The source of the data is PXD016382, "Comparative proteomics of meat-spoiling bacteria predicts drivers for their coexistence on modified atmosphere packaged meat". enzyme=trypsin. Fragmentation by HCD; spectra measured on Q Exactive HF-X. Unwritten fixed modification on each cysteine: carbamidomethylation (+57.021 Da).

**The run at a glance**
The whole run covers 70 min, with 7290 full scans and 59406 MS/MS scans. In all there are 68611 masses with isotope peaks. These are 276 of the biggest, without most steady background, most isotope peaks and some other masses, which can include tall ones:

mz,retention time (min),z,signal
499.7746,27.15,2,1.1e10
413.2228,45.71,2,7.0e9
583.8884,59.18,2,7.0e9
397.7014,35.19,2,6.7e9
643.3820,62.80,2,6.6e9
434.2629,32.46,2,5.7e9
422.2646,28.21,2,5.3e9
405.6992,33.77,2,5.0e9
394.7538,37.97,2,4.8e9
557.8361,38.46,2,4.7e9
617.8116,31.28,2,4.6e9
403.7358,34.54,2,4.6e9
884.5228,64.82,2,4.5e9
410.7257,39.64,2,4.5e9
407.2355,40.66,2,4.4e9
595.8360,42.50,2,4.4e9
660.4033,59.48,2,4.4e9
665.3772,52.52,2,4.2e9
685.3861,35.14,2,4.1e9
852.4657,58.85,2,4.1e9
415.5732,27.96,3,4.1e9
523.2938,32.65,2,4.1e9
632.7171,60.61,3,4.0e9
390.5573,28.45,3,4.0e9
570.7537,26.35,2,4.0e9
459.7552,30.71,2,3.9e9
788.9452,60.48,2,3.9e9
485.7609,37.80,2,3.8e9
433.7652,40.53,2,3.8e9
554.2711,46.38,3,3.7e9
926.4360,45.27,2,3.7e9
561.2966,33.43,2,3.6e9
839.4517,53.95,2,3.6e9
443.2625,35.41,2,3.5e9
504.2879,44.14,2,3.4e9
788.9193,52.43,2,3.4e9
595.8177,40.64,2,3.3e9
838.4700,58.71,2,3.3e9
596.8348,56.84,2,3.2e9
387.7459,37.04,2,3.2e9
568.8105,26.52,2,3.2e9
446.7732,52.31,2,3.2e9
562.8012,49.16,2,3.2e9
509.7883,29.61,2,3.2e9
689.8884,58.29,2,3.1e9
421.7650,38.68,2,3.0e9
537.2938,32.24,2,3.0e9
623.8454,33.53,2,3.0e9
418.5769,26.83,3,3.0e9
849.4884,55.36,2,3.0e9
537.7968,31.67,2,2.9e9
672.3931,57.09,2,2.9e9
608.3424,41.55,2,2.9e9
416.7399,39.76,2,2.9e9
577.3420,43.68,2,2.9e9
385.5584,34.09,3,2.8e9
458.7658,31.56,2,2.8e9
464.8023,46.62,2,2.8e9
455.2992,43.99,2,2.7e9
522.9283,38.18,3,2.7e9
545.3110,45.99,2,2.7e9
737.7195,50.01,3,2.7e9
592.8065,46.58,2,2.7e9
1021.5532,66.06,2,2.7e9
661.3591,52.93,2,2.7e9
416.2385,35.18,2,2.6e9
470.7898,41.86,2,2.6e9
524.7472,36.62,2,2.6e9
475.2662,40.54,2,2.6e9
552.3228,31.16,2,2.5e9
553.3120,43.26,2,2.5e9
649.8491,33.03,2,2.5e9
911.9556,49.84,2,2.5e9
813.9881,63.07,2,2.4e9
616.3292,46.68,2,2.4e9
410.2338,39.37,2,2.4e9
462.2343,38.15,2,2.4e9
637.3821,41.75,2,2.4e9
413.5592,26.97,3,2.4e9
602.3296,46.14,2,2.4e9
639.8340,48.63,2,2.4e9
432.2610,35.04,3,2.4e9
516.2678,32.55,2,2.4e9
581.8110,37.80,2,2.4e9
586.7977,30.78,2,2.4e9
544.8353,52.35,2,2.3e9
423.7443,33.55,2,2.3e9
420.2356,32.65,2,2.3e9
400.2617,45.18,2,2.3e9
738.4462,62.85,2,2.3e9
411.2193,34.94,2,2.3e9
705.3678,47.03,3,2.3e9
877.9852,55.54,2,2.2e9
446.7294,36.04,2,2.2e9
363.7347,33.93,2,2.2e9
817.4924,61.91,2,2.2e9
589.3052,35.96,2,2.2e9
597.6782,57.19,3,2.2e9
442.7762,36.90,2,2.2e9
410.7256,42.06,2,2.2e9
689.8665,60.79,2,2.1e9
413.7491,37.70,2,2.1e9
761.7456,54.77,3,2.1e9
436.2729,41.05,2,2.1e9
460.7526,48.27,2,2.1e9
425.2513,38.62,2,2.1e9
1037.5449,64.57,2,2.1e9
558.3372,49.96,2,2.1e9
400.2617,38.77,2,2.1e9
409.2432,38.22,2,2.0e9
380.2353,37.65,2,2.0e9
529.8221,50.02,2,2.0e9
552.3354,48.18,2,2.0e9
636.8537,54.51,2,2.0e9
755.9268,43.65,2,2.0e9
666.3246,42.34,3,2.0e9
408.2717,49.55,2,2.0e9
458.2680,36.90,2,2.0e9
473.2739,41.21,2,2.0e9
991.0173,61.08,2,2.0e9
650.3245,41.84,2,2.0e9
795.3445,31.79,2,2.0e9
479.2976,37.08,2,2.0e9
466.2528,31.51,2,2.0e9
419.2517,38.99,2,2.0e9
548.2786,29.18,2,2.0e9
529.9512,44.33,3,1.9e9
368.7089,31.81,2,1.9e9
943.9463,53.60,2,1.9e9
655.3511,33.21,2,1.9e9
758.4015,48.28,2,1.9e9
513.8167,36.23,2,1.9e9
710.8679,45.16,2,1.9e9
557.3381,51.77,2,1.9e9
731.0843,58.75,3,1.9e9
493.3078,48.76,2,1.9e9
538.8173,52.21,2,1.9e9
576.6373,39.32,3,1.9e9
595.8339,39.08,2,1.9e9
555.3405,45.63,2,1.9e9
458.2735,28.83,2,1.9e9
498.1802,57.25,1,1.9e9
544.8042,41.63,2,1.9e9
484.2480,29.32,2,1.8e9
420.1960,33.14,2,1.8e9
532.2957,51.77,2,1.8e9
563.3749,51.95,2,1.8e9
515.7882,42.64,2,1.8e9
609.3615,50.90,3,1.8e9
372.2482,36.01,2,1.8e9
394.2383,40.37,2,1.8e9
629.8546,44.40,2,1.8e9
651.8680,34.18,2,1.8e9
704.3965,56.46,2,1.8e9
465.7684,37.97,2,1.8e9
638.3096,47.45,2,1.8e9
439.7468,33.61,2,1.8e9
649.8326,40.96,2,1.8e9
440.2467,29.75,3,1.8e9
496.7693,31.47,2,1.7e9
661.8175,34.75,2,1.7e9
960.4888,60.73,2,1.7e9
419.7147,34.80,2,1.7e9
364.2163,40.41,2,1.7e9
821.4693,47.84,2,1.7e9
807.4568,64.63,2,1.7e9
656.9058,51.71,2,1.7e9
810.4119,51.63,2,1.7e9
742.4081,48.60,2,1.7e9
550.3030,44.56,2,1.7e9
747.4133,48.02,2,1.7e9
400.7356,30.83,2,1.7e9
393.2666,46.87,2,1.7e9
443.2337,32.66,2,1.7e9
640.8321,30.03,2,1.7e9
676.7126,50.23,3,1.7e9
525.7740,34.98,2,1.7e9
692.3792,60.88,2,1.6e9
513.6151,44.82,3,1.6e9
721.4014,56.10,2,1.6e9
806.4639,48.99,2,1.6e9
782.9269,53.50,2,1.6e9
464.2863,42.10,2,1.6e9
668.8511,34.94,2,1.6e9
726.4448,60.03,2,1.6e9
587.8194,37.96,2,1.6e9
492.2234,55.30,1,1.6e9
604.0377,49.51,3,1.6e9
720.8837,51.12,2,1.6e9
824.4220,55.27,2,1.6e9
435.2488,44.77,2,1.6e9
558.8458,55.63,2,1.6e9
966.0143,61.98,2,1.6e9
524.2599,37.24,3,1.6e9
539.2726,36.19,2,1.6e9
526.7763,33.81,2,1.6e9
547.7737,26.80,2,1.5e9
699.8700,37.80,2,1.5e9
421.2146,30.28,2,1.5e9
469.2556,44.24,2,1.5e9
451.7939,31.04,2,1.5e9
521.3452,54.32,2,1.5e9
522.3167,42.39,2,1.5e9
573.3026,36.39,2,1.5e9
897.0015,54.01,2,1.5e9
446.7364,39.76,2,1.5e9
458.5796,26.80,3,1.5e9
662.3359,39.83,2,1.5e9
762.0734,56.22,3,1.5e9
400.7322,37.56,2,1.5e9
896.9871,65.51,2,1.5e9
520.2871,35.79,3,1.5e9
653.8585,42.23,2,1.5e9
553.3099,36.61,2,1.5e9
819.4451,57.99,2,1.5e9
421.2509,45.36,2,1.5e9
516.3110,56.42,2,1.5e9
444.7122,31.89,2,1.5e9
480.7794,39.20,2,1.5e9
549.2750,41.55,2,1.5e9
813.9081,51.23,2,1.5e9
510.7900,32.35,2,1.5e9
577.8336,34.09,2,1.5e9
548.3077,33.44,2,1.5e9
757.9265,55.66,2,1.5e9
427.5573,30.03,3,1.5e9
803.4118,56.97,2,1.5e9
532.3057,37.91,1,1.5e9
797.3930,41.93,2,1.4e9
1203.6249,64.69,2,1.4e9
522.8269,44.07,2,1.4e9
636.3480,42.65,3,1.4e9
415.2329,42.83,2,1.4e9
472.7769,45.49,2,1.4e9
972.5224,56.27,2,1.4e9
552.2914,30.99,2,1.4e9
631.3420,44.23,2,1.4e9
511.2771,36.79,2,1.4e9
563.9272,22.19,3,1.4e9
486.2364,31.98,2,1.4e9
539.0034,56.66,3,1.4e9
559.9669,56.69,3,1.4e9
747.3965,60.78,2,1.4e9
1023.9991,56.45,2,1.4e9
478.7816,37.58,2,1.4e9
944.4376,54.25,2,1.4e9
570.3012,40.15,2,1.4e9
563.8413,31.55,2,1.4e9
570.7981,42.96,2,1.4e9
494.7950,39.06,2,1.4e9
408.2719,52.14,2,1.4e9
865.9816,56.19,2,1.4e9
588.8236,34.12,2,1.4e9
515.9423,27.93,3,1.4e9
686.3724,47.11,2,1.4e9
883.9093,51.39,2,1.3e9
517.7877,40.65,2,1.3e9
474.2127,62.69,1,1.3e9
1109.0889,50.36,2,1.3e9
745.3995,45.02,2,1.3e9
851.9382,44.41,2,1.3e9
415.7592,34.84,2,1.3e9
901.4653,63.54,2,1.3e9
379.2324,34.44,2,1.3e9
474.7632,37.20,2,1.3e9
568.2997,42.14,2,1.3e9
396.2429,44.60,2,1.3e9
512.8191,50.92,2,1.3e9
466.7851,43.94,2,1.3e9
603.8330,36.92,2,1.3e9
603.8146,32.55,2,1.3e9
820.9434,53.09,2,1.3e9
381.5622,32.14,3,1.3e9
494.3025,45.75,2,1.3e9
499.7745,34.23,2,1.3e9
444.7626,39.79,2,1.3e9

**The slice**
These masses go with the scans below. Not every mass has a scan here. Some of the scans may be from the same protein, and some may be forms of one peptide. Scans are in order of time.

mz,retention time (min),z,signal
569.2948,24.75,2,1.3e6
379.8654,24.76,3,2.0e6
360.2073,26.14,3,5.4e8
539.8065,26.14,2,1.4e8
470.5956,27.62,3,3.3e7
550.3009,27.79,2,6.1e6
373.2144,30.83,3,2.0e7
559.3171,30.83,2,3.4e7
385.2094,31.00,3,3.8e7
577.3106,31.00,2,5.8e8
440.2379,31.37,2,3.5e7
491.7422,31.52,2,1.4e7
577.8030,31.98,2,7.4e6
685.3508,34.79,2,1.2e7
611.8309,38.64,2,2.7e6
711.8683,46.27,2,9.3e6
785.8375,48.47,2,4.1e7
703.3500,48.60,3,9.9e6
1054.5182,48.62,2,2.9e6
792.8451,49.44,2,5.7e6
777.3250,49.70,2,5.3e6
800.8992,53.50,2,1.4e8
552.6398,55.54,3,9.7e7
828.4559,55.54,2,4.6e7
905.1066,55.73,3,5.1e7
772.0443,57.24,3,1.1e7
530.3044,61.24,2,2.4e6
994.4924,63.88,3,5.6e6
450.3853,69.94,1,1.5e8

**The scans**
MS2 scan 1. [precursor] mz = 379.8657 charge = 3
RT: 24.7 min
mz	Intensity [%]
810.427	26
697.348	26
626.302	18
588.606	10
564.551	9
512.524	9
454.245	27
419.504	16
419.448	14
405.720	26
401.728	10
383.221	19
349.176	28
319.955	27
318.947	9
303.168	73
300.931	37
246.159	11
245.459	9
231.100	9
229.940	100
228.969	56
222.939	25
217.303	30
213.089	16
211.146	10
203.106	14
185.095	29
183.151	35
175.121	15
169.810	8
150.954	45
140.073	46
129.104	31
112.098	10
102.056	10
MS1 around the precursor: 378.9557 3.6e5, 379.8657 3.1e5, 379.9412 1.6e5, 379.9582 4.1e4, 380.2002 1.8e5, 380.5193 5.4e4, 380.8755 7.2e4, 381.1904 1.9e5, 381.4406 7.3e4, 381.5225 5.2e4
Assigned peaks:
mz,ion
175.121,y1+
246.159,y2+
383.221,y3+
626.302,y5+
697.348,y6+
349.176,y6++
810.427,y7+
405.720,y7++
454.245,y8++
303.168,y8+++
231.100,b2+
213.089,b2-H2O+
102.056,a1+
203.106,a2+
Leading candidate: ETPLANEHAR
How sure: 0.99
Could also be: nothing close
From: a variant or close relative of Peptide ABC transporter substrate-binding protein (oppA, A0A1D2KMJ9)

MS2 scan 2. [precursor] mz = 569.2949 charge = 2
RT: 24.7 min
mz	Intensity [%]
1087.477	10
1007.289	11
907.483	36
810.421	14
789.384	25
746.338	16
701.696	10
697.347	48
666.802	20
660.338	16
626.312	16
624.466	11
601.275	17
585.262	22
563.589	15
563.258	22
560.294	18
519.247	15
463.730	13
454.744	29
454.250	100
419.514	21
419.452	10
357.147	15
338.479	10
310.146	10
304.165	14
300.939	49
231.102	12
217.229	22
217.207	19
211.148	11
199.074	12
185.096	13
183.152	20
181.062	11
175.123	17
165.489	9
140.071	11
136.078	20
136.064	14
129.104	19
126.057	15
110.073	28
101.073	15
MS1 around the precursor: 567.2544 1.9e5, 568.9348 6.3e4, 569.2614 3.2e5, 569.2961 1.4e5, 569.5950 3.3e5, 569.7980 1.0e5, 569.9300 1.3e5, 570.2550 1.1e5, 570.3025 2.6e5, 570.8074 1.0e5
The same neutral mass as scan 1, at another charge and at about the same time. The peaks in common include that scan's b2+, y1+, y6+, y7+ and y8++.
Assigned peaks:
mz,ion
175.123,y1+
697.347,y6+
810.421,y7+
907.483,y8+
454.250,y8++
231.102,b2+
626.312,b6+
310.146,b3-H2O+
560.294,precursor-H2O++
110.073,imm H
Leading candidate: ETPLANEHAR
How sure: 0.90
Could also be: nothing close
From: a variant or close relative of Peptide ABC transporter substrate-binding protein (oppA, A0A1D2KMJ9)

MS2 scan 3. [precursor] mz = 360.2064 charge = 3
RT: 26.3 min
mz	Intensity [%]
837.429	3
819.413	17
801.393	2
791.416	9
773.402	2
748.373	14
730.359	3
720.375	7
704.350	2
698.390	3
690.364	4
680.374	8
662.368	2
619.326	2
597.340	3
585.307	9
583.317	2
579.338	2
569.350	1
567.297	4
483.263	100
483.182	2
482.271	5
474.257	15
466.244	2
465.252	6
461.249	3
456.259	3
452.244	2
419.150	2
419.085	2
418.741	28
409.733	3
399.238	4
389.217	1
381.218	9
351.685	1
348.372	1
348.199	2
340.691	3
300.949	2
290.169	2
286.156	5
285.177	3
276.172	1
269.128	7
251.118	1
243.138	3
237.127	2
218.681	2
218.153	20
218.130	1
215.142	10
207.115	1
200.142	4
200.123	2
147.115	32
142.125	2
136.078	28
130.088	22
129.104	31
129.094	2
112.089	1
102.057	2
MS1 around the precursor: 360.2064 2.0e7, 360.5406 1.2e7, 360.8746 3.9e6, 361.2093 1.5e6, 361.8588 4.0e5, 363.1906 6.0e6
Assigned peaks:
mz,ion
147.115,y1+
218.153,y2+
381.218,y3+
482.271,y4+
583.317,y5+
680.374,y6+
340.691,y6++
418.741,y7++
483.263,y8++
243.138,b2+
399.238,b3+
200.123,b3++
597.340,b5+
698.390,b6+
129.104,y1-H2O+
130.088,y1-NH3+
200.142,y2-H2O+
662.368,y6-H2O+
409.733,y7-H2O++
474.257,y8-H2O++
579.338,b5-H2O+
290.169,b5-H2O++
215.142,a2+
569.350,a5+
286.156,int ER
102.057,imm E
112.089,imm R-NH3
136.078,imm Y
Leading candidate: LERPTTYAK
How sure: 0.99
Could also be: nothing close
From: Peptide ABC transporter substrate-binding protein (oppA, A0A1D2KMJ9)

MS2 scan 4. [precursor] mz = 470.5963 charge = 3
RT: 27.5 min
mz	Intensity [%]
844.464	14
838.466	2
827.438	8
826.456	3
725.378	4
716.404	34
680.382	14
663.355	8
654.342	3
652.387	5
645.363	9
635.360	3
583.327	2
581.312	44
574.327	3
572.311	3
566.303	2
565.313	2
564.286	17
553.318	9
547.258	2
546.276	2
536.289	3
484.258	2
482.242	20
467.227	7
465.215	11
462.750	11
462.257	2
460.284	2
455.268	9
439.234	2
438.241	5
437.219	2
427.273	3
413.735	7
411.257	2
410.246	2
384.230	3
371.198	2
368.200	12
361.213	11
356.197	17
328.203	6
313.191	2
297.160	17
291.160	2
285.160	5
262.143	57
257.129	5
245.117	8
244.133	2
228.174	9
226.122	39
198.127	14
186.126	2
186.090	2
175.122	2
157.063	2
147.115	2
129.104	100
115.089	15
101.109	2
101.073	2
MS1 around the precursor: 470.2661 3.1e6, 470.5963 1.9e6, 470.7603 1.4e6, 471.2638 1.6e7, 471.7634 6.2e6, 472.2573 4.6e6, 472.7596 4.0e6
Assigned peaks:
mz,ion
175.122,y1+
411.257,y3+
654.342,y5+
725.378,y6+
838.466,y7+
572.311,b6+
101.073,a2+
101.109,imm K
Leading candidate: AGKDTVLANEHVR
How sure: 0.90
Could also be: nothing close
From: Peptide ABC transporter substrate-binding protein (oppA, A0A1D2KMJ9)

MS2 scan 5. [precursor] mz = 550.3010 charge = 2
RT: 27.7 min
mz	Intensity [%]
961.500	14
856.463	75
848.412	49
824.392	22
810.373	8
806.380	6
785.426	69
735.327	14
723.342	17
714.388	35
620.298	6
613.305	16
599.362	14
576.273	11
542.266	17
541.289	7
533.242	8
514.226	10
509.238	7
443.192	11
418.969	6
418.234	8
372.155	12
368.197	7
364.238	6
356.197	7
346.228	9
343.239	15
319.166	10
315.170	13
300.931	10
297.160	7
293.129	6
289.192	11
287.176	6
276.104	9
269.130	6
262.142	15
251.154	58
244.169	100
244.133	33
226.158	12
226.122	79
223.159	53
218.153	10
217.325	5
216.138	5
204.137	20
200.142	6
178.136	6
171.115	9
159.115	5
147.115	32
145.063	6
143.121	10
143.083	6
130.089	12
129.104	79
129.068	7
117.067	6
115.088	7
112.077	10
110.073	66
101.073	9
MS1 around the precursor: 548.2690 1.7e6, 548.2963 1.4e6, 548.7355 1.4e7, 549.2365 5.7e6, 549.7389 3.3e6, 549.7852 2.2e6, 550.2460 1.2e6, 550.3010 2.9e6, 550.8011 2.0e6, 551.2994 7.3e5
Assigned peaks:
mz,ion
147.115,y1+
244.169,y2+
343.239,y3+
599.362,y5+
714.388,y6+
785.426,y7+
856.463,y8+
145.063,b2+
244.133,b3+
315.170,b4+
129.104,y1-H2O+
130.089,y1-NH3+
226.158,y2-H2O+
226.122,b3-H2O+
297.160,b4-H2O+
368.197,b5-H2O+
117.067,a2+
216.138,a3+
287.176,a4+
541.289,precursor-H2O++
115.088,int AA-CO
143.083,int AA
143.121,int VA-CO
171.115,int VA
356.197,int QQV
372.155,int DQQ
443.192,int ADQQ
101.073,imm Q
Leading candidate: GSVAADQQVPK
How sure: 0.99
Could also be: nothing close
From: Peptide ABC transporter substrate-binding protein (oppA, A0A1D2KMJ9)

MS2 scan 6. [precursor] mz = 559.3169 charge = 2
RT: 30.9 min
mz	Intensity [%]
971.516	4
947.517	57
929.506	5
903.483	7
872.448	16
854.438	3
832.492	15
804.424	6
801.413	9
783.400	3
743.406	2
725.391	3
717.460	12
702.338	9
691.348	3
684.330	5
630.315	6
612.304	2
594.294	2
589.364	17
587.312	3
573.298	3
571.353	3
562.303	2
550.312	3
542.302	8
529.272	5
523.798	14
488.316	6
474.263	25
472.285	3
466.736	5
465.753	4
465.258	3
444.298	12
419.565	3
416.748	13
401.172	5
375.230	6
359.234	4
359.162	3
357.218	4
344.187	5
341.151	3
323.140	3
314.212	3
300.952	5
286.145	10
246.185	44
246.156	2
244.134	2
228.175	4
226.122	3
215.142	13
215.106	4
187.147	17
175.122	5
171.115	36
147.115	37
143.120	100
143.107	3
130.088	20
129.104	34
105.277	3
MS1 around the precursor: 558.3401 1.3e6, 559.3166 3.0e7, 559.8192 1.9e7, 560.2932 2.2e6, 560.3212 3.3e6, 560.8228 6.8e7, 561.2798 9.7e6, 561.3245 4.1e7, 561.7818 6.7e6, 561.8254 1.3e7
Assigned peaks:
mz,ion
147.115,y1+
246.185,y2+
375.230,y3+
488.316,y4+
589.364,y5+
717.460,y6+
359.234,y6++
832.492,y7+
416.748,y7++
947.517,y8+
474.263,y8++
523.798,y9++
171.115,b2+
286.145,b3+
401.172,b4+
529.272,b5+
630.315,b6+
743.406,b7+
872.448,b8+
971.516,b9+
129.104,y1-H2O+
130.088,y1-NH3+
228.175,y2-H2O+
357.218,y3-H2O+
571.353,y5-H2O+
929.506,y8-H2O+
465.258,y8-H2O++
465.753,y8-NH3++
612.304,b6-H2O+
725.391,b7-H2O+
854.438,b8-H2O+
143.120,a2+
550.312,precursor-H2O++
187.147,int TL-CO
215.106,int VD
215.142,int TL
244.134,int DK
344.187,int TLE
359.162,int DDK
472.285,int KTLE
Leading candidate: AVDDKTLEVK
How sure: 0.99
Could also be: nothing close
From: Peptide ABC transporter substrate-binding protein (oppA, A0A1D2KMJ9)

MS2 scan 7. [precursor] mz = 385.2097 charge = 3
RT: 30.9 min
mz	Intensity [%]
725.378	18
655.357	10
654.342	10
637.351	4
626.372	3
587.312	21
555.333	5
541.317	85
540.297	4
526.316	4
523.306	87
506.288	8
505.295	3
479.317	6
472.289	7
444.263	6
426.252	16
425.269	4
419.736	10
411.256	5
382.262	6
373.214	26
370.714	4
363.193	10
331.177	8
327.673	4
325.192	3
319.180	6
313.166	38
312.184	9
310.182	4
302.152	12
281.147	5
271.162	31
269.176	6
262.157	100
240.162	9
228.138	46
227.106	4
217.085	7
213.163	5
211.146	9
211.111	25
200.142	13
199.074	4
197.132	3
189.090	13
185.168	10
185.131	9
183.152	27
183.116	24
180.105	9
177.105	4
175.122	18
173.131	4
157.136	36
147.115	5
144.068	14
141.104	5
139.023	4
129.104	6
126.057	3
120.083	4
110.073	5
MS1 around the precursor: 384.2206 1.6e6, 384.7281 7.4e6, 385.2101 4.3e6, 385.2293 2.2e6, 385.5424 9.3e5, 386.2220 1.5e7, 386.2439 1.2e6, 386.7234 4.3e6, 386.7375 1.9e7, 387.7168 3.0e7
Against scan 4, the neutral mass is about 256.16 Da lighter. The peaks in common include that scan's y1+, y3+, y5+ and y6+.
Assigned peaks:
mz,ion
175.122,y1+
411.256,y3+
540.297,y4+
654.342,y5+
327.673,y5++
725.378,y6+
363.193,y6++
419.736,y7++
217.085,b2+
199.074,b2-H2O+
189.090,a2+
110.073,imm H
Leading candidate: DTVLANEHVR
How sure: 0.90
Could also be: nothing close
From: Peptide ABC transporter substrate-binding protein (oppA, A0A1D2KMJ9)

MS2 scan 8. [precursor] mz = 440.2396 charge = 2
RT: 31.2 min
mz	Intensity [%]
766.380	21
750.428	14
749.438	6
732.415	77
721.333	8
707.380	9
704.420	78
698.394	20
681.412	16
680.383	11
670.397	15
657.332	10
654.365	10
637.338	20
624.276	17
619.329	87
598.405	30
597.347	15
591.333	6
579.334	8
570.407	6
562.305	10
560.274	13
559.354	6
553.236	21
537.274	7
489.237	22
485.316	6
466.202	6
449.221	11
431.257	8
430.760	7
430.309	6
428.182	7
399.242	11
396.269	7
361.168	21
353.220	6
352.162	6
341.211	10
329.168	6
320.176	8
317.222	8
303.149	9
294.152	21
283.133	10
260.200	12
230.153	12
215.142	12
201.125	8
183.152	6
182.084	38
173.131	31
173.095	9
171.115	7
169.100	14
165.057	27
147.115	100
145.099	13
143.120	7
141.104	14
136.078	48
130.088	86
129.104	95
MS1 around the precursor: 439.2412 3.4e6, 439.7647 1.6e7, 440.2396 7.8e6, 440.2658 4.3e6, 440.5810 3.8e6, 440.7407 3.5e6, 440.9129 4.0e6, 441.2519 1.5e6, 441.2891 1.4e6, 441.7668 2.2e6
Compared with scan 3, this peptide measures about 199.13 Da lighter. Shared peaks include scan 3's b3+, b5+ and b6+. Shifted by that mass: scan 3's y3+ to 182.084 (y1+ here), y4+ to 283.133 (y2+ here).
Assigned peaks:
mz,ion
182.084,y1+
283.133,y2+
637.338,y5+
766.380,y6+
399.242,b3+
597.347,b5+
698.394,b6+
619.329,y5-H2O+
579.334,b5-H2O+
680.383,b6-H2O+
215.142,a2+
670.397,a6+
136.078,imm Y
Leading candidate: LERPTTY
How sure: 0.98
Could also be: nothing close
From: Peptide ABC transporter substrate-binding protein (oppA, A0A1D2KMJ9)

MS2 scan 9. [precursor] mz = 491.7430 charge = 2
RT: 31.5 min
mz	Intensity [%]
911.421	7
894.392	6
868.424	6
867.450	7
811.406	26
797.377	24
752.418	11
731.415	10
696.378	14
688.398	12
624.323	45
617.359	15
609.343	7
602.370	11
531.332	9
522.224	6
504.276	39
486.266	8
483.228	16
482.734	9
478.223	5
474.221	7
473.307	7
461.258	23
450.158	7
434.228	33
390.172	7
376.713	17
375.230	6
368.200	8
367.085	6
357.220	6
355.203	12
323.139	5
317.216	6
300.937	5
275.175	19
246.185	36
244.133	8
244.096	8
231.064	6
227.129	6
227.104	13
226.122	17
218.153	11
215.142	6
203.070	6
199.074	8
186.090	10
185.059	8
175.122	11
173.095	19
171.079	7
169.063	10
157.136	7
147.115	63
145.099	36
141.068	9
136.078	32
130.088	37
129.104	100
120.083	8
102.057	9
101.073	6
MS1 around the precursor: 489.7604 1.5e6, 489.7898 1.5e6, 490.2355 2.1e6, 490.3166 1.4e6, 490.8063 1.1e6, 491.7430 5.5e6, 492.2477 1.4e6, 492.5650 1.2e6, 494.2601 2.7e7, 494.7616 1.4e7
Assigned peaks:
mz,ion
147.115,y1+
218.153,y2+
275.175,y3+
461.258,y4+
624.323,y5+
752.418,y6+
376.713,y6++
867.450,y7+
434.228,y7++
231.064,b2+
522.224,b4+
129.104,y1-H2O+
130.088,y1-NH3+
368.200,y6-NH3++
203.070,a2+
482.734,precursor-H2O++
483.228,precursor-NH3++
136.078,imm Y
Leading candidate: N[Deamidated]DKYWGAK
How sure: 0.99
Could also be: nothing close
From: Peptide ABC transporter substrate-binding protein (oppA, A0A1D2KMJ9)

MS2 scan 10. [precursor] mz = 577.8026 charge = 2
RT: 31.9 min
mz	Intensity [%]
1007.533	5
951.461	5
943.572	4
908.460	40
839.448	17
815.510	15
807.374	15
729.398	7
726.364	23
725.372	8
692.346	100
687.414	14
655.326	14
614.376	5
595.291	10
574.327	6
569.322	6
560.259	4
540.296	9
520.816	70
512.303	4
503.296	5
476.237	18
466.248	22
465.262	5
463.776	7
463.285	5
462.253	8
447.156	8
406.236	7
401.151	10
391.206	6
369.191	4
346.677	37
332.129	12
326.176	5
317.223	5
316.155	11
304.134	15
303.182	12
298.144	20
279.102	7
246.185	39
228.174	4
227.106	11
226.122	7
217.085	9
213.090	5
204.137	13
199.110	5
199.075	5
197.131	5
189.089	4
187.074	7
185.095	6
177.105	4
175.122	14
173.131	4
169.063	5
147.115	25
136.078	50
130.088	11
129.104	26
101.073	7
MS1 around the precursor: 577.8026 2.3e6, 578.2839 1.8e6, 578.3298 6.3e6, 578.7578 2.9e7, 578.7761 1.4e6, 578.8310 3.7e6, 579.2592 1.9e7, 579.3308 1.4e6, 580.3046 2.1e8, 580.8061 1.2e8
Against scan 7, this peptide measures about 0.98 Da heavier. The peaks in common include that scan's b2+, y1+ and y4+. Shifted by that mass: that scan's y5+ to 655.326, y6+ to 726.364.
Assigned peaks:
mz,ion
175.122,y1+
540.296,y4+
655.326,y5+
726.364,y6+
839.448,y7+
217.085,b2+
316.155,b3+
199.075,b2-H2O+
298.144,b3-H2O+
189.089,a2+
Leading candidate: DTVLAN[Deamidated]EHVR
How sure: 0.90
Could also be: nothing close
From: Peptide ABC transporter substrate-binding protein (oppA, A0A1D2KMJ9)

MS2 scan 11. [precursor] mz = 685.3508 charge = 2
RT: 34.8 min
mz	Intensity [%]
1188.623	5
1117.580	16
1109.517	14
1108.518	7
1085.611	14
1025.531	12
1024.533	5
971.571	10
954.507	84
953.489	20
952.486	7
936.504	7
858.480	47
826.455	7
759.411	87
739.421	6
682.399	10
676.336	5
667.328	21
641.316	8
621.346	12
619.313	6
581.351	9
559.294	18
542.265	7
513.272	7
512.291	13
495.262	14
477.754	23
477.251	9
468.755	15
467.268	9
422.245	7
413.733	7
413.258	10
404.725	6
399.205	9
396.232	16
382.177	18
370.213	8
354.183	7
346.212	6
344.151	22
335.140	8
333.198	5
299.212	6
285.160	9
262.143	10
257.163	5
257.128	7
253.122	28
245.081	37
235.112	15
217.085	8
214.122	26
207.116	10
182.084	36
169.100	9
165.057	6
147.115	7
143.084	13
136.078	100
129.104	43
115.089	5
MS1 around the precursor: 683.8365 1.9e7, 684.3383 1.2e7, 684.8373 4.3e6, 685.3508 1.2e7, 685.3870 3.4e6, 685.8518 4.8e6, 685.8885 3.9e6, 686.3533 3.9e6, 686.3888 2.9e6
Assigned peaks:
mz,ion
182.084,y1+
253.122,y2+
299.212,b3+
413.258,b4+
581.351,b6+
682.399,b7+
739.421,b8+
370.213,b8++
826.455,b9+
413.733,b9++
954.507,b10+
1117.580,b11+
559.294,b11++
1188.623,b12+
235.112,y2-H2O+
396.232,b4-NH3+
404.725,b9-H2O++
936.504,b10-H2O+
468.755,b10-H2O++
285.160,int AVN
542.265,int PATGSQ
136.078,imm Y
Leading candidate: KAVNPATGSQYAY
How sure: 0.99
Could also be: nothing close
From: Peptide ABC transporter substrate-binding protein (oppA, A0A1D2KMJ9)

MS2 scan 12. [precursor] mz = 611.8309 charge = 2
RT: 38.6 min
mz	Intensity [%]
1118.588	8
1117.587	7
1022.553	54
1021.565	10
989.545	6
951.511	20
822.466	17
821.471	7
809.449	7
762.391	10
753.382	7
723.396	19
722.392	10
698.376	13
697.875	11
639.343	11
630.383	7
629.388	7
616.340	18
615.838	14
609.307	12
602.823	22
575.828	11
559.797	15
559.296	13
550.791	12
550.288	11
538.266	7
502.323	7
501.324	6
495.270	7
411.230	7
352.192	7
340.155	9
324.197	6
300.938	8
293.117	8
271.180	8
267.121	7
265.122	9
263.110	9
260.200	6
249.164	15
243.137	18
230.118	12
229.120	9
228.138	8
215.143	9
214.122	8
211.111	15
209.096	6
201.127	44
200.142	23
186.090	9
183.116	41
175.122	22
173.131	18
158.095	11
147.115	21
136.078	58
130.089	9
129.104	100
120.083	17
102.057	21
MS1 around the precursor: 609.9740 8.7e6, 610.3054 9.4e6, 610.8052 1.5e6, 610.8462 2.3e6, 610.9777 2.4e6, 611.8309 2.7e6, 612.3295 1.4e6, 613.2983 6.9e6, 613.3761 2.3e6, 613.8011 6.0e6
Assigned peaks:
mz,ion
147.115,y1+
411.230,y3+
639.343,y5+
809.449,y7+
209.096,b2-NH3+
602.823,precursor-H2O++
136.078,imm Y
Leading candidate: QPSTGIN[Deamidated]LYTK
How sure: 0.25
Could also be: nothing close
From: Peptide ABC transporter substrate-binding protein (oppA, A0A1D2KMJ9), if the peptide is right

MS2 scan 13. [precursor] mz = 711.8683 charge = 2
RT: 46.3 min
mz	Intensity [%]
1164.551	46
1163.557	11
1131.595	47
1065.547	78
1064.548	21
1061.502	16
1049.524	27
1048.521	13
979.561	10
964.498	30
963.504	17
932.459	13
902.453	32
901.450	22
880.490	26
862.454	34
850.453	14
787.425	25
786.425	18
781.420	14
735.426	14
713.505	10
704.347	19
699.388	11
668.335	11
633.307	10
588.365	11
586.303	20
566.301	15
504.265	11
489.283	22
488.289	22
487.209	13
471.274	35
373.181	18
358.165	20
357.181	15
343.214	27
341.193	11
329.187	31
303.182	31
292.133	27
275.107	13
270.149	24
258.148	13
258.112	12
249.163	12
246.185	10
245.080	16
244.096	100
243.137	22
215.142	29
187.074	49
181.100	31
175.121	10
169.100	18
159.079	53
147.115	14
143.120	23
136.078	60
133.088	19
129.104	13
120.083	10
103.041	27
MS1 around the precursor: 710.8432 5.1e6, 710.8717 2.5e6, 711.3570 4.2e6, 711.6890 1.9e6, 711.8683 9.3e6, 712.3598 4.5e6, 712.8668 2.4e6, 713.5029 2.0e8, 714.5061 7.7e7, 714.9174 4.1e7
Assigned peaks:
mz,ion
147.115,y1+
668.335,y6+
781.420,y7+
880.490,y8+
979.561,y9+
187.074,b2+
258.112,b3+
129.104,y1-H2O+
159.079,a2+
136.078,imm Y
Leading candidate: GEADAVVLSAEYAK
How sure: 0.99
Could also be: nothing close
From: Peptide ABC transporter substrate-binding protein (oppA, A0A1D2KMJ9)
Likely co-fragmented peptide: DAGITNDFVGGQVK (2+), giving b3+ 244.096, y2+ 246.185, b4+ 357.181, y5+ 488.289, y9+ 963.504, y10+ 1064.548

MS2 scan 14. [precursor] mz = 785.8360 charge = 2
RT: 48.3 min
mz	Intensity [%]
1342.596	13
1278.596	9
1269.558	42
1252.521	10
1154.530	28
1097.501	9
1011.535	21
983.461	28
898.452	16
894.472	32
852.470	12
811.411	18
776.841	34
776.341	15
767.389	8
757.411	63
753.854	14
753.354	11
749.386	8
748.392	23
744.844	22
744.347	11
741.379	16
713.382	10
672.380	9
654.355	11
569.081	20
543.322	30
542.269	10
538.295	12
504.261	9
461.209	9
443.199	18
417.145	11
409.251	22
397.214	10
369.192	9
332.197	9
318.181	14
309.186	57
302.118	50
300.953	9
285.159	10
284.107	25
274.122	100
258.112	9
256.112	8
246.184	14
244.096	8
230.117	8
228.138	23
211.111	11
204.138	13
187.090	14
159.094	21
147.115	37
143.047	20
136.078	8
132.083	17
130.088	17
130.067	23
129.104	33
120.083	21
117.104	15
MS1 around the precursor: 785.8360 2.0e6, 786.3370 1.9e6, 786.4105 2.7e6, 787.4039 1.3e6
Assigned peaks:
mz,ion
147.115,y1+
246.184,y2+
409.251,y3+
538.295,y4+
811.411,y6+
983.461,y8+
1097.501,y9+
1154.530,y10+
1269.558,y11+
302.118,b2+
417.145,b3+
129.104,y1-H2O+
130.088,y1-NH3+
1252.521,y11-NH3+
284.107,b2-H2O+
274.122,a2+
136.078,imm Y
159.094,imm W
Leading candidate: DWDGNGDSWEYVK
How sure: 0.99
Could also be: nothing close
From: Peptide ABC transporter substrate-binding protein (oppA, A0A1D2KMJ9)

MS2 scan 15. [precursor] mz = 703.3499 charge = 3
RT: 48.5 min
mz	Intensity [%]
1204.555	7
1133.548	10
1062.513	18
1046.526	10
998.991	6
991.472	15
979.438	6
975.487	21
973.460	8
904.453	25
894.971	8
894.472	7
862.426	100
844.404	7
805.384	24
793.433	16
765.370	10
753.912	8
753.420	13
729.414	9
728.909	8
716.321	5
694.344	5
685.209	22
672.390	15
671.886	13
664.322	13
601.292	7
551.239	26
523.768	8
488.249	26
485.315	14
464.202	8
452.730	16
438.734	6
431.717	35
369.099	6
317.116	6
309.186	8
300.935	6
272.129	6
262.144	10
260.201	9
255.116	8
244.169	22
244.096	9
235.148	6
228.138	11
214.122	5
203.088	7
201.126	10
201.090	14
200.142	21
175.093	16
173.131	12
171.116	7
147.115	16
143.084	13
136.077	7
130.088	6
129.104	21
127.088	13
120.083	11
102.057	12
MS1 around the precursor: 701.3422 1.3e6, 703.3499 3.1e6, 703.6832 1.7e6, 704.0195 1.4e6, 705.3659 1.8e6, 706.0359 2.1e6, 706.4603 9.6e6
Assigned peaks:
mz,ion
147.115,y1+
262.144,y2+
464.202,y4+
551.239,y5+
664.322,y6+
765.370,y7+
862.426,y8+
431.717,y8++
991.472,y9+
1062.513,y10+
1133.548,y11+
805.384,b7+
904.453,b8+
452.730,b8++
975.487,b9+
488.249,b9++
1046.526,b10+
523.768,b10++
129.104,y1-H2O+
130.088,y1-NH3+
973.460,y9-H2O+
143.084,int AA
171.116,int LG
173.131,int IS-CO
201.090,int AE
201.126,int IS
214.122,int AAA
228.138,int GVA
272.129,int AAE
601.292,int PTISSD
102.057,imm E
120.083,imm F
Leading candidate: DDKFELGVAAAEPTISSDDK
How sure: 0.99
Could also be: nothing close
From: Peptide ABC transporter substrate-binding protein (oppA, A0A1D2KMJ9)

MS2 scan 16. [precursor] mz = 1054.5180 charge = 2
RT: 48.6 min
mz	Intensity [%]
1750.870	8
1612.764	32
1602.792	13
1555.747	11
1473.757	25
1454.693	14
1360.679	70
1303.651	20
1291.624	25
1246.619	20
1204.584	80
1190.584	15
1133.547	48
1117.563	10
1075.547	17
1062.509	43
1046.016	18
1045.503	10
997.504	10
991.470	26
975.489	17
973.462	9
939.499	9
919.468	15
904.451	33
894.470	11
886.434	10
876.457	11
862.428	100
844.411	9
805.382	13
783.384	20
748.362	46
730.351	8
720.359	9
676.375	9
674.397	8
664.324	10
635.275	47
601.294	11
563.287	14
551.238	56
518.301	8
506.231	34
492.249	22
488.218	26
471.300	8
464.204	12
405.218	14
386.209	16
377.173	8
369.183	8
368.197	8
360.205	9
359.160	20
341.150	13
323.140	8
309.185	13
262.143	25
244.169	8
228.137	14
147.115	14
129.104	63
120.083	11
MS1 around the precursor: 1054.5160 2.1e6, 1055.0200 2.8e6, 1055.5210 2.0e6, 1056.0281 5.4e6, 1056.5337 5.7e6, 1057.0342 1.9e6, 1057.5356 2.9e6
Same neutral mass as scan 15, in a different charge state and at about the same time. Recurring here: that scan's y2+, y4+, y5+, y6+, y8+, y9+, y10+ and y11+.
Assigned peaks:
mz,ion
147.115,y1+
262.143,y2+
377.173,y3+
464.204,y4+
551.238,y5+
664.324,y6+
862.428,y8+
991.470,y9+
1062.509,y10+
1133.547,y11+
1204.584,y12+
1303.651,y13+
1360.679,y14+
1473.757,y15+
1602.792,y16+
939.499,y18++
359.160,b3+
506.231,b4+
635.275,b5+
748.362,b6+
805.382,b7+
904.451,b8+
975.489,b9+
1117.563,b11+
1246.619,b12+
129.104,y1-H2O+
844.411,y8-H2O+
973.462,y9-H2O+
341.150,b3-H2O+
488.218,b4-H2O+
730.351,b6-H2O+
886.434,b8-H2O+
876.457,a8+
1046.016,precursor-NH3++
228.137,int GVA
369.183,int AAEP
405.218,int KFE
518.301,int KFEL
601.294,int PTISSD
120.083,imm F
Leading candidate: DDKFELGVAAAEPTISSDDK
How sure: 0.99
Could also be: nothing close
From: Peptide ABC transporter substrate-binding protein (oppA, A0A1D2KMJ9)

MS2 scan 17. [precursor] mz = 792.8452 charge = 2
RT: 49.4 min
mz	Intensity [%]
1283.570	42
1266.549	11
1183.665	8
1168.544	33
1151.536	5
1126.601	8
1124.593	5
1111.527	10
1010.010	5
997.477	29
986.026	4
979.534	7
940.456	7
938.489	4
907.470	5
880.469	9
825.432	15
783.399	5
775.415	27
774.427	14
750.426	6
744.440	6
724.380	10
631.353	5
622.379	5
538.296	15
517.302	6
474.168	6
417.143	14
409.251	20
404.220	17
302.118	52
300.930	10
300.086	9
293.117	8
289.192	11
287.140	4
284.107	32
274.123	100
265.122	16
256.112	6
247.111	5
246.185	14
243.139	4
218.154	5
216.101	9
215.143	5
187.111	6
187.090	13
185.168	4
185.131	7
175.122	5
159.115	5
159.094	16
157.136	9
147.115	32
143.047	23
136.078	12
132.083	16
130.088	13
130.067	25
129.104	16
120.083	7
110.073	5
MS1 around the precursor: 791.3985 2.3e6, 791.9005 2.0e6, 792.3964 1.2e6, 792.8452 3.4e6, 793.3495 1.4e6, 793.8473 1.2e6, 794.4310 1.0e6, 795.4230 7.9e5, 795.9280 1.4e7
Assigned peaks:
mz,ion
147.115,y1+
246.185,y2+
409.251,y3+
538.296,y4+
724.380,y5+
825.432,y6+
940.456,y7+
997.477,y8+
1111.527,y9+
1168.544,y10+
1283.570,y11+
302.118,b2+
417.143,b3+
474.168,b4+
129.104,y1-H2O+
130.088,y1-NH3+
1266.549,y11-NH3+
284.107,b2-H2O+
274.123,a2+
265.122,int EY-CO
293.117,int EY
136.078,imm Y
159.094,imm W
Leading candidate: DWDGNGDTWEYVK
How sure: 0.99
Could also be: nothing close
From: a variant or close relative of Peptide ABC transporter substrate-binding protein (oppA, A0A1D2KMJ9)

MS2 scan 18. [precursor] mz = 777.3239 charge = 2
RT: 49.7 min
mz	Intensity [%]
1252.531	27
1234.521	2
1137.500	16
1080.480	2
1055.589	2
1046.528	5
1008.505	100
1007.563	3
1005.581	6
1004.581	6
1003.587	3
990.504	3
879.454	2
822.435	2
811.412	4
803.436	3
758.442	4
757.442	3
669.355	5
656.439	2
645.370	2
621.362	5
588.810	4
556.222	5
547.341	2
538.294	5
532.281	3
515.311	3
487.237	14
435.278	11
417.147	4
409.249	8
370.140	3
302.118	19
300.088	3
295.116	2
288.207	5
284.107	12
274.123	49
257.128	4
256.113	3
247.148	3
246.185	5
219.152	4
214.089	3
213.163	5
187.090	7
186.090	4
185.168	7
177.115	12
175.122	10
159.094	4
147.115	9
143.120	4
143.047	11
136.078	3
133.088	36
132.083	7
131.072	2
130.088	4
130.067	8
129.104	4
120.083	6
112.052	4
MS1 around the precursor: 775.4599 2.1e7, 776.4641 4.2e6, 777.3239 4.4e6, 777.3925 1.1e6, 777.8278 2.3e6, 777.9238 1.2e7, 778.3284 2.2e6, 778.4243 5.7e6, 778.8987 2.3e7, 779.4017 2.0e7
Against scan 14, the neutral mass is about 17.02 Da lighter. Shared peaks include scan 14's b2+, b3+, y1+, y2+, y3+, y4+ and y6+. Shifted by that mass: that scan's y9+ to 1080.480, y10+ to 1137.500, y11+ to 1252.531.
Assigned peaks:
mz,ion
147.115,y1+
246.185,y2+
409.249,y3+
538.294,y4+
811.412,y6+
1080.480,y9+
1137.500,y10+
1252.531,y11+
302.118,b2+
417.147,b3+
129.104,y1-H2O+
130.088,y1-NH3+
1234.521,y11-H2O+
284.107,b2-H2O+
274.123,a2+
136.078,imm Y
159.094,imm W
Leading candidate: DWDGN[Ammonia-loss]GDSWEYVK
How sure: 0.70
Could also be: nothing close
From: Peptide ABC transporter substrate-binding protein (oppA, A0A1D2KMJ9), if the peptide is right

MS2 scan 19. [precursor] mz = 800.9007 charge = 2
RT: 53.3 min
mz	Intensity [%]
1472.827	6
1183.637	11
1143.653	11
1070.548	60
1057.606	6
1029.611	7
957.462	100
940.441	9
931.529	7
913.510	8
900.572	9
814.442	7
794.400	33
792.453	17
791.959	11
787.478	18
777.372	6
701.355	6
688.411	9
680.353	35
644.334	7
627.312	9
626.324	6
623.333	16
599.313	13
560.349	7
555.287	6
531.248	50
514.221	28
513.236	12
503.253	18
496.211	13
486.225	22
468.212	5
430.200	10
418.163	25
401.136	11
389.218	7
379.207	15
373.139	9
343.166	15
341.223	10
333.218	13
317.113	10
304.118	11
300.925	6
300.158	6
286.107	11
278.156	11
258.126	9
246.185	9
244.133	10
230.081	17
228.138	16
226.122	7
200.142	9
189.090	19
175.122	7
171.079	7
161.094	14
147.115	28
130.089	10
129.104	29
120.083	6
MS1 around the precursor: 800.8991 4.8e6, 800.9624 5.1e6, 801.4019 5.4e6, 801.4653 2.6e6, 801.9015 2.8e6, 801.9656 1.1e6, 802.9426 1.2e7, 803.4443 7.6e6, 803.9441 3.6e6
Assigned peaks:
mz,ion
147.115,y1+
278.156,y2+
379.207,y3+
623.333,y5+
680.353,y6+
794.400,y7+
957.462,y8+
1070.548,y9+
1183.637,y10+
189.090,b2+
304.118,b3+
418.163,b4+
531.248,b5+
644.334,b6+
129.104,y1-H2O+
130.089,y1-NH3+
777.372,y7-NH3+
940.441,y8-NH3+
171.079,b2-H2O+
286.107,b3-H2O+
401.136,b4-NH3+
513.236,b5-H2O+
514.221,b5-NH3+
626.324,b6-H2O+
627.312,b6-NH3+
161.094,a2+
503.253,a5+
200.142,int NL-CO
228.138,int NL
230.081,int DN
317.113,int SDN
341.223,int NLI
343.166,int DNL
430.200,int SDNL
120.083,imm F
Leading candidate: TSDNLIYNGPFTMK
How sure: 0.99
Could also be: nothing close
From: Peptide ABC transporter substrate-binding protein (oppA, A0A1D2KMJ9)
Likely co-fragmented peptide: KDTLNEIVQNLSVK (2+), giving b2+ 244.133, y2+ 246.185, y3+ 333.218, y5+ 560.349, y6+ 688.411, b6+ 701.355, y7+ 787.478, b7+ 814.442, b8+ 913.510, y9+ 1029.611, y10+ 1143.653

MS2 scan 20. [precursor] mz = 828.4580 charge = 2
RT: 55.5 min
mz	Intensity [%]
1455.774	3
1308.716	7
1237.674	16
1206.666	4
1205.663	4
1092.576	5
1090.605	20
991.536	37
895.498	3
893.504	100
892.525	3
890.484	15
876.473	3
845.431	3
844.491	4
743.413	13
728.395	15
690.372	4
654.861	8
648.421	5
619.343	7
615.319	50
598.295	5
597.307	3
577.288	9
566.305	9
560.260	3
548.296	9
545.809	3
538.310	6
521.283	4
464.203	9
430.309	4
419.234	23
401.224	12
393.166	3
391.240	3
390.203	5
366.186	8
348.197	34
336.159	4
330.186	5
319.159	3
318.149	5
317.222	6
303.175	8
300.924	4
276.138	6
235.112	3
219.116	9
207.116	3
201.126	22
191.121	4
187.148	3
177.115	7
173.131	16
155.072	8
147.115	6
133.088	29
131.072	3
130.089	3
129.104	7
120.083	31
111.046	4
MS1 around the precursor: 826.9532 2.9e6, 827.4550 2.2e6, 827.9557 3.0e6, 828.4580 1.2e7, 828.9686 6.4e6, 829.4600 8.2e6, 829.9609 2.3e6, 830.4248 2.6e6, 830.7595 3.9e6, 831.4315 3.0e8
Assigned peaks:
mz,ion
147.115,y1+
390.203,y3+
615.319,y5+
743.413,y6+
890.484,y7+
991.536,y8+
1090.605,y9+
545.809,y9++
1237.674,y10+
619.343,y10++
1308.716,y11+
654.861,y11++
1455.774,y12+
728.395,y12++
201.126,b2+
348.197,b3+
419.234,b4+
566.305,b5+
129.104,y1-H2O+
130.089,y1-NH3+
597.307,y5-H2O+
598.295,y5-NH3+
330.186,b3-H2O+
401.224,b4-H2O+
548.296,b5-H2O+
173.131,a2+
391.240,a4+
538.310,a5+
191.121,int FA-CO
219.116,int FA
366.186,int FAF
120.083,imm F
Leading candidate: SLFAFVTFKPQNEK
How sure: 0.99
Could also be: nothing close
From: Peptide ABC transporter substrate-binding protein (oppA, A0A1D2KMJ9)

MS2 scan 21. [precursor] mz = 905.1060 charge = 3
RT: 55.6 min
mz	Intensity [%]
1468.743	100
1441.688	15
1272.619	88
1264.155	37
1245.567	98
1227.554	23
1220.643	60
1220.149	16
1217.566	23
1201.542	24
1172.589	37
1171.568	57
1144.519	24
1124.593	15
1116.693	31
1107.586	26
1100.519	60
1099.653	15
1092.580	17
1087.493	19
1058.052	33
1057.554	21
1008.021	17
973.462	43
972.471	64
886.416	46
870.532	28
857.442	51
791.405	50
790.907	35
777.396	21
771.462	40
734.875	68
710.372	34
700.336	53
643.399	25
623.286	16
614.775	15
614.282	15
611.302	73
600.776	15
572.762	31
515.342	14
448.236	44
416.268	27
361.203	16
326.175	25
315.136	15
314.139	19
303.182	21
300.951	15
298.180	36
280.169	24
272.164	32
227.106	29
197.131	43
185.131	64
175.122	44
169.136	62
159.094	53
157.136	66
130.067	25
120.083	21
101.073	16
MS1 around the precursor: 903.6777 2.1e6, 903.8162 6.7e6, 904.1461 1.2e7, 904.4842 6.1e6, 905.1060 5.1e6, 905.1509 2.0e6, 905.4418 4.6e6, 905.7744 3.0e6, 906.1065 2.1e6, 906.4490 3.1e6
Assigned peaks:
mz,ion
175.122,y1+
361.203,y2+
448.236,y3+
611.302,y4+
710.372,y5+
857.442,y6+
972.471,y7+
1171.568,y9+
1272.619,y10+
1468.743,y12+
734.875,y12++
700.336,b6+
886.416,b7+
1087.493,b9+
1144.519,b10+
572.762,b10++
1245.567,b11+
623.286,b11++
1441.688,b13+
1227.554,b11-H2O+
614.282,b11-H2O++
614.775,b11-NH3++
1217.566,a11+
169.136,int PV-CO
197.131,int PV
280.169,int TPV-H2O
298.180,int TPV
315.136,int AQD
101.073,imm Q
120.083,imm F
159.094,imm W
Leading candidate: IRDDAEWSNGTPVTAQDFVYSWR
How sure: 0.99
Could also be: nothing close
From: Peptide ABC transporter substrate-binding protein (oppA, A0A1D2KMJ9)
Likely co-fragmented peptide: ALSPEVVGEEHYEVATQVQQVLQR (3+), giving b2+ 185.131, b3+ 272.164, y2+ 303.182, y3+ 416.268, y5+ 643.399, y6+ 771.462, y7+ 870.532

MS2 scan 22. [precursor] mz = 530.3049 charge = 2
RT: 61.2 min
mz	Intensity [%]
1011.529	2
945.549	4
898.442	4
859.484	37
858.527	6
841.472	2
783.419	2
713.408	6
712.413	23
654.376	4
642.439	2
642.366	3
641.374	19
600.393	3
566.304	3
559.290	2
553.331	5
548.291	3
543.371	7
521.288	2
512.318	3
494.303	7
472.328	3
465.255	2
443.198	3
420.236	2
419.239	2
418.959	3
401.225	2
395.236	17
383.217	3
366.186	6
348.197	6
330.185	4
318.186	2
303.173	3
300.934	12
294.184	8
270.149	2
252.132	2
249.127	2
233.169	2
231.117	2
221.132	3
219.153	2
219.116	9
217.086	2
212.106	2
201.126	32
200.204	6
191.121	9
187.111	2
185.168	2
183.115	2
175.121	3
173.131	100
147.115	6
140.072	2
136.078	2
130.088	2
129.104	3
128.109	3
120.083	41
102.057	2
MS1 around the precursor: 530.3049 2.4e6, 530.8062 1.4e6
Compared with scan 20, this peptide measures about 596.31 Da lighter. Recurring here: that scan's b2+, b3+, b4+, b5+ and y1+. Shifted by that mass: scan 20's y7+ to 294.184 (y2+ here), y8+ to 395.236 (y3+ here), y9+ to 494.303 (y4+ here), y10+ to 641.374 (y5+ here), y11+ to 712.413 (y6+ here).
Assigned peaks:
mz,ion
147.115,y1+
294.184,y2+
395.236,y3+
494.303,y4+
641.374,y5+
712.413,y6+
859.484,y7+
201.126,b2+
348.197,b3+
419.239,b4+
566.304,b5+
129.104,y1-H2O+
130.088,y1-NH3+
841.472,y7-H2O+
183.115,b2-H2O+
330.185,b3-H2O+
401.225,b4-H2O+
548.291,b5-H2O+
173.131,a2+
191.121,int FA-CO
219.116,int FA
221.132,int TF-CO
231.117,int TF-H2O
249.127,int TF
318.186,int AFV
366.186,int FAF
465.255,int FAFV
120.083,imm F
Leading candidate: SLFAFVTFK
How sure: 0.99
Could also be: nothing close
From: Peptide ABC transporter substrate-binding protein (oppA, A0A1D2KMJ9)

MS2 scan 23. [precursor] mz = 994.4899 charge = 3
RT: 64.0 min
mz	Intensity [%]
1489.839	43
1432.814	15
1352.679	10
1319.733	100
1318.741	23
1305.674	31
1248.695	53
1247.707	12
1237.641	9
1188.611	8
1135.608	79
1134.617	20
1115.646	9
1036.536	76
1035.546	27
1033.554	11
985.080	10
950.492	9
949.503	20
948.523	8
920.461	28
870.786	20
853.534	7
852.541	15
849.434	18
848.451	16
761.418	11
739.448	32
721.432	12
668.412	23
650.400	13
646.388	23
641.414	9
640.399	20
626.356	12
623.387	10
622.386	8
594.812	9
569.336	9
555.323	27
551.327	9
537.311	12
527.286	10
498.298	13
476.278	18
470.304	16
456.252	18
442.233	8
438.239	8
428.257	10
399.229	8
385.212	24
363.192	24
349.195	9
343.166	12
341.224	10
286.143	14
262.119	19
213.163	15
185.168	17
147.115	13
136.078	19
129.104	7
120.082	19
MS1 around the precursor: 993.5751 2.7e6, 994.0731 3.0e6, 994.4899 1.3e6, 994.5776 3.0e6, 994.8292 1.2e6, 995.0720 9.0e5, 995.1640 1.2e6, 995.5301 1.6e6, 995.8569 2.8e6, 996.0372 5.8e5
Assigned peaks:
mz,ion
147.115,y1+
349.195,y3+
920.461,y9+
1033.554,y10+
1237.641,y12+
1352.679,y13+
1188.611,b12+
594.812,b12++
129.104,y1-H2O+
120.082,imm F
136.078,imm Y
Leading candidate: KAVNPATGSQYAYMFDGFIANASDIMAK
How sure: 0.60
Could also be: nothing close
From: Peptide ABC transporter substrate-binding protein (oppA, A0A1D2KMJ9), if the peptide is right
Likely co-fragmented peptide: VLNGLGIAIVSTSEGVITDK (2+), giving b2+ 213.163, y3+ 363.192, y4+ 476.278, y7+ 761.418, y8+ 848.451, y10+ 1036.536, y14+ 1432.814, y15+ 1489.839

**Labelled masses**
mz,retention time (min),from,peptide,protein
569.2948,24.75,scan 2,ETPLANEHAR,a variant or close relative of oppA
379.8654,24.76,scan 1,ETPLANEHAR,a variant or close relative of oppA
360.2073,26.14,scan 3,LERPTTYAK,oppA
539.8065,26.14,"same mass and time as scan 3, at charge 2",LERPTTYAK,oppA
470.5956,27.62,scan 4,AGKDTVLANEHVR,oppA
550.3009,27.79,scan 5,GSVAADQQVPK,oppA
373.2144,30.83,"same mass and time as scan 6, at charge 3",AVDDKTLEVK,oppA
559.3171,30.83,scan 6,AVDDKTLEVK,oppA
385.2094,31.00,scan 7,DTVLANEHVR,oppA
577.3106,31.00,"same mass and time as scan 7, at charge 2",DTVLANEHVR,oppA
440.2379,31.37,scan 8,LERPTTY,oppA
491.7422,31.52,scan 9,N[Deamidated]DKYWGAK,oppA
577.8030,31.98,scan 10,DTVLAN[Deamidated]EHVR,oppA
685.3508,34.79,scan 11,KAVNPATGSQYAY,oppA
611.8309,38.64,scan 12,QPSTGIN[Deamidated]LYTK (only a guess),"oppA, if the peptide is right"
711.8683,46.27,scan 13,GEADAVVLSAEYAK,oppA
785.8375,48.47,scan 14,DWDGNGDSWEYVK,oppA
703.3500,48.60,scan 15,DDKFELGVAAAEPTISSDDK,oppA
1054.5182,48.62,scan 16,DDKFELGVAAAEPTISSDDK,oppA
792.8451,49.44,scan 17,DWDGNGDTWEYVK,a variant or close relative of oppA
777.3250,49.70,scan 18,DWDGN[Ammonia-loss]GDSWEYVK (uncertain),"oppA, if the peptide is right"
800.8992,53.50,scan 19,TSDNLIYNGPFTMK,oppA
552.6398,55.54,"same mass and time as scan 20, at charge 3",SLFAFVTFKPQNEK,oppA
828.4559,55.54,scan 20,SLFAFVTFKPQNEK,oppA
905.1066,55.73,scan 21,IRDDAEWSNGTPVTAQDFVYSWR,oppA
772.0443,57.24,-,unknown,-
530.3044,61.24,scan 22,SLFAFVTFK,oppA
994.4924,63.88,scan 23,KAVNPATGSQYAYMFDGFIANASDIMAK (uncertain),"oppA, if the peptide is right"
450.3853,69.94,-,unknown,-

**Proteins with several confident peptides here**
- Scans 1, 2, 3, 4, 5, 6, 7, 8, 9, 10, 11, 13, 14, 15, 16, 17, 19, 20, 21 and 22: 17 peptides of Peptide ABC transporter substrate-binding protein (oppA, A0A1D2KMJ9) or of its close relatives. Scans 12, 18 and 23 may belong here too.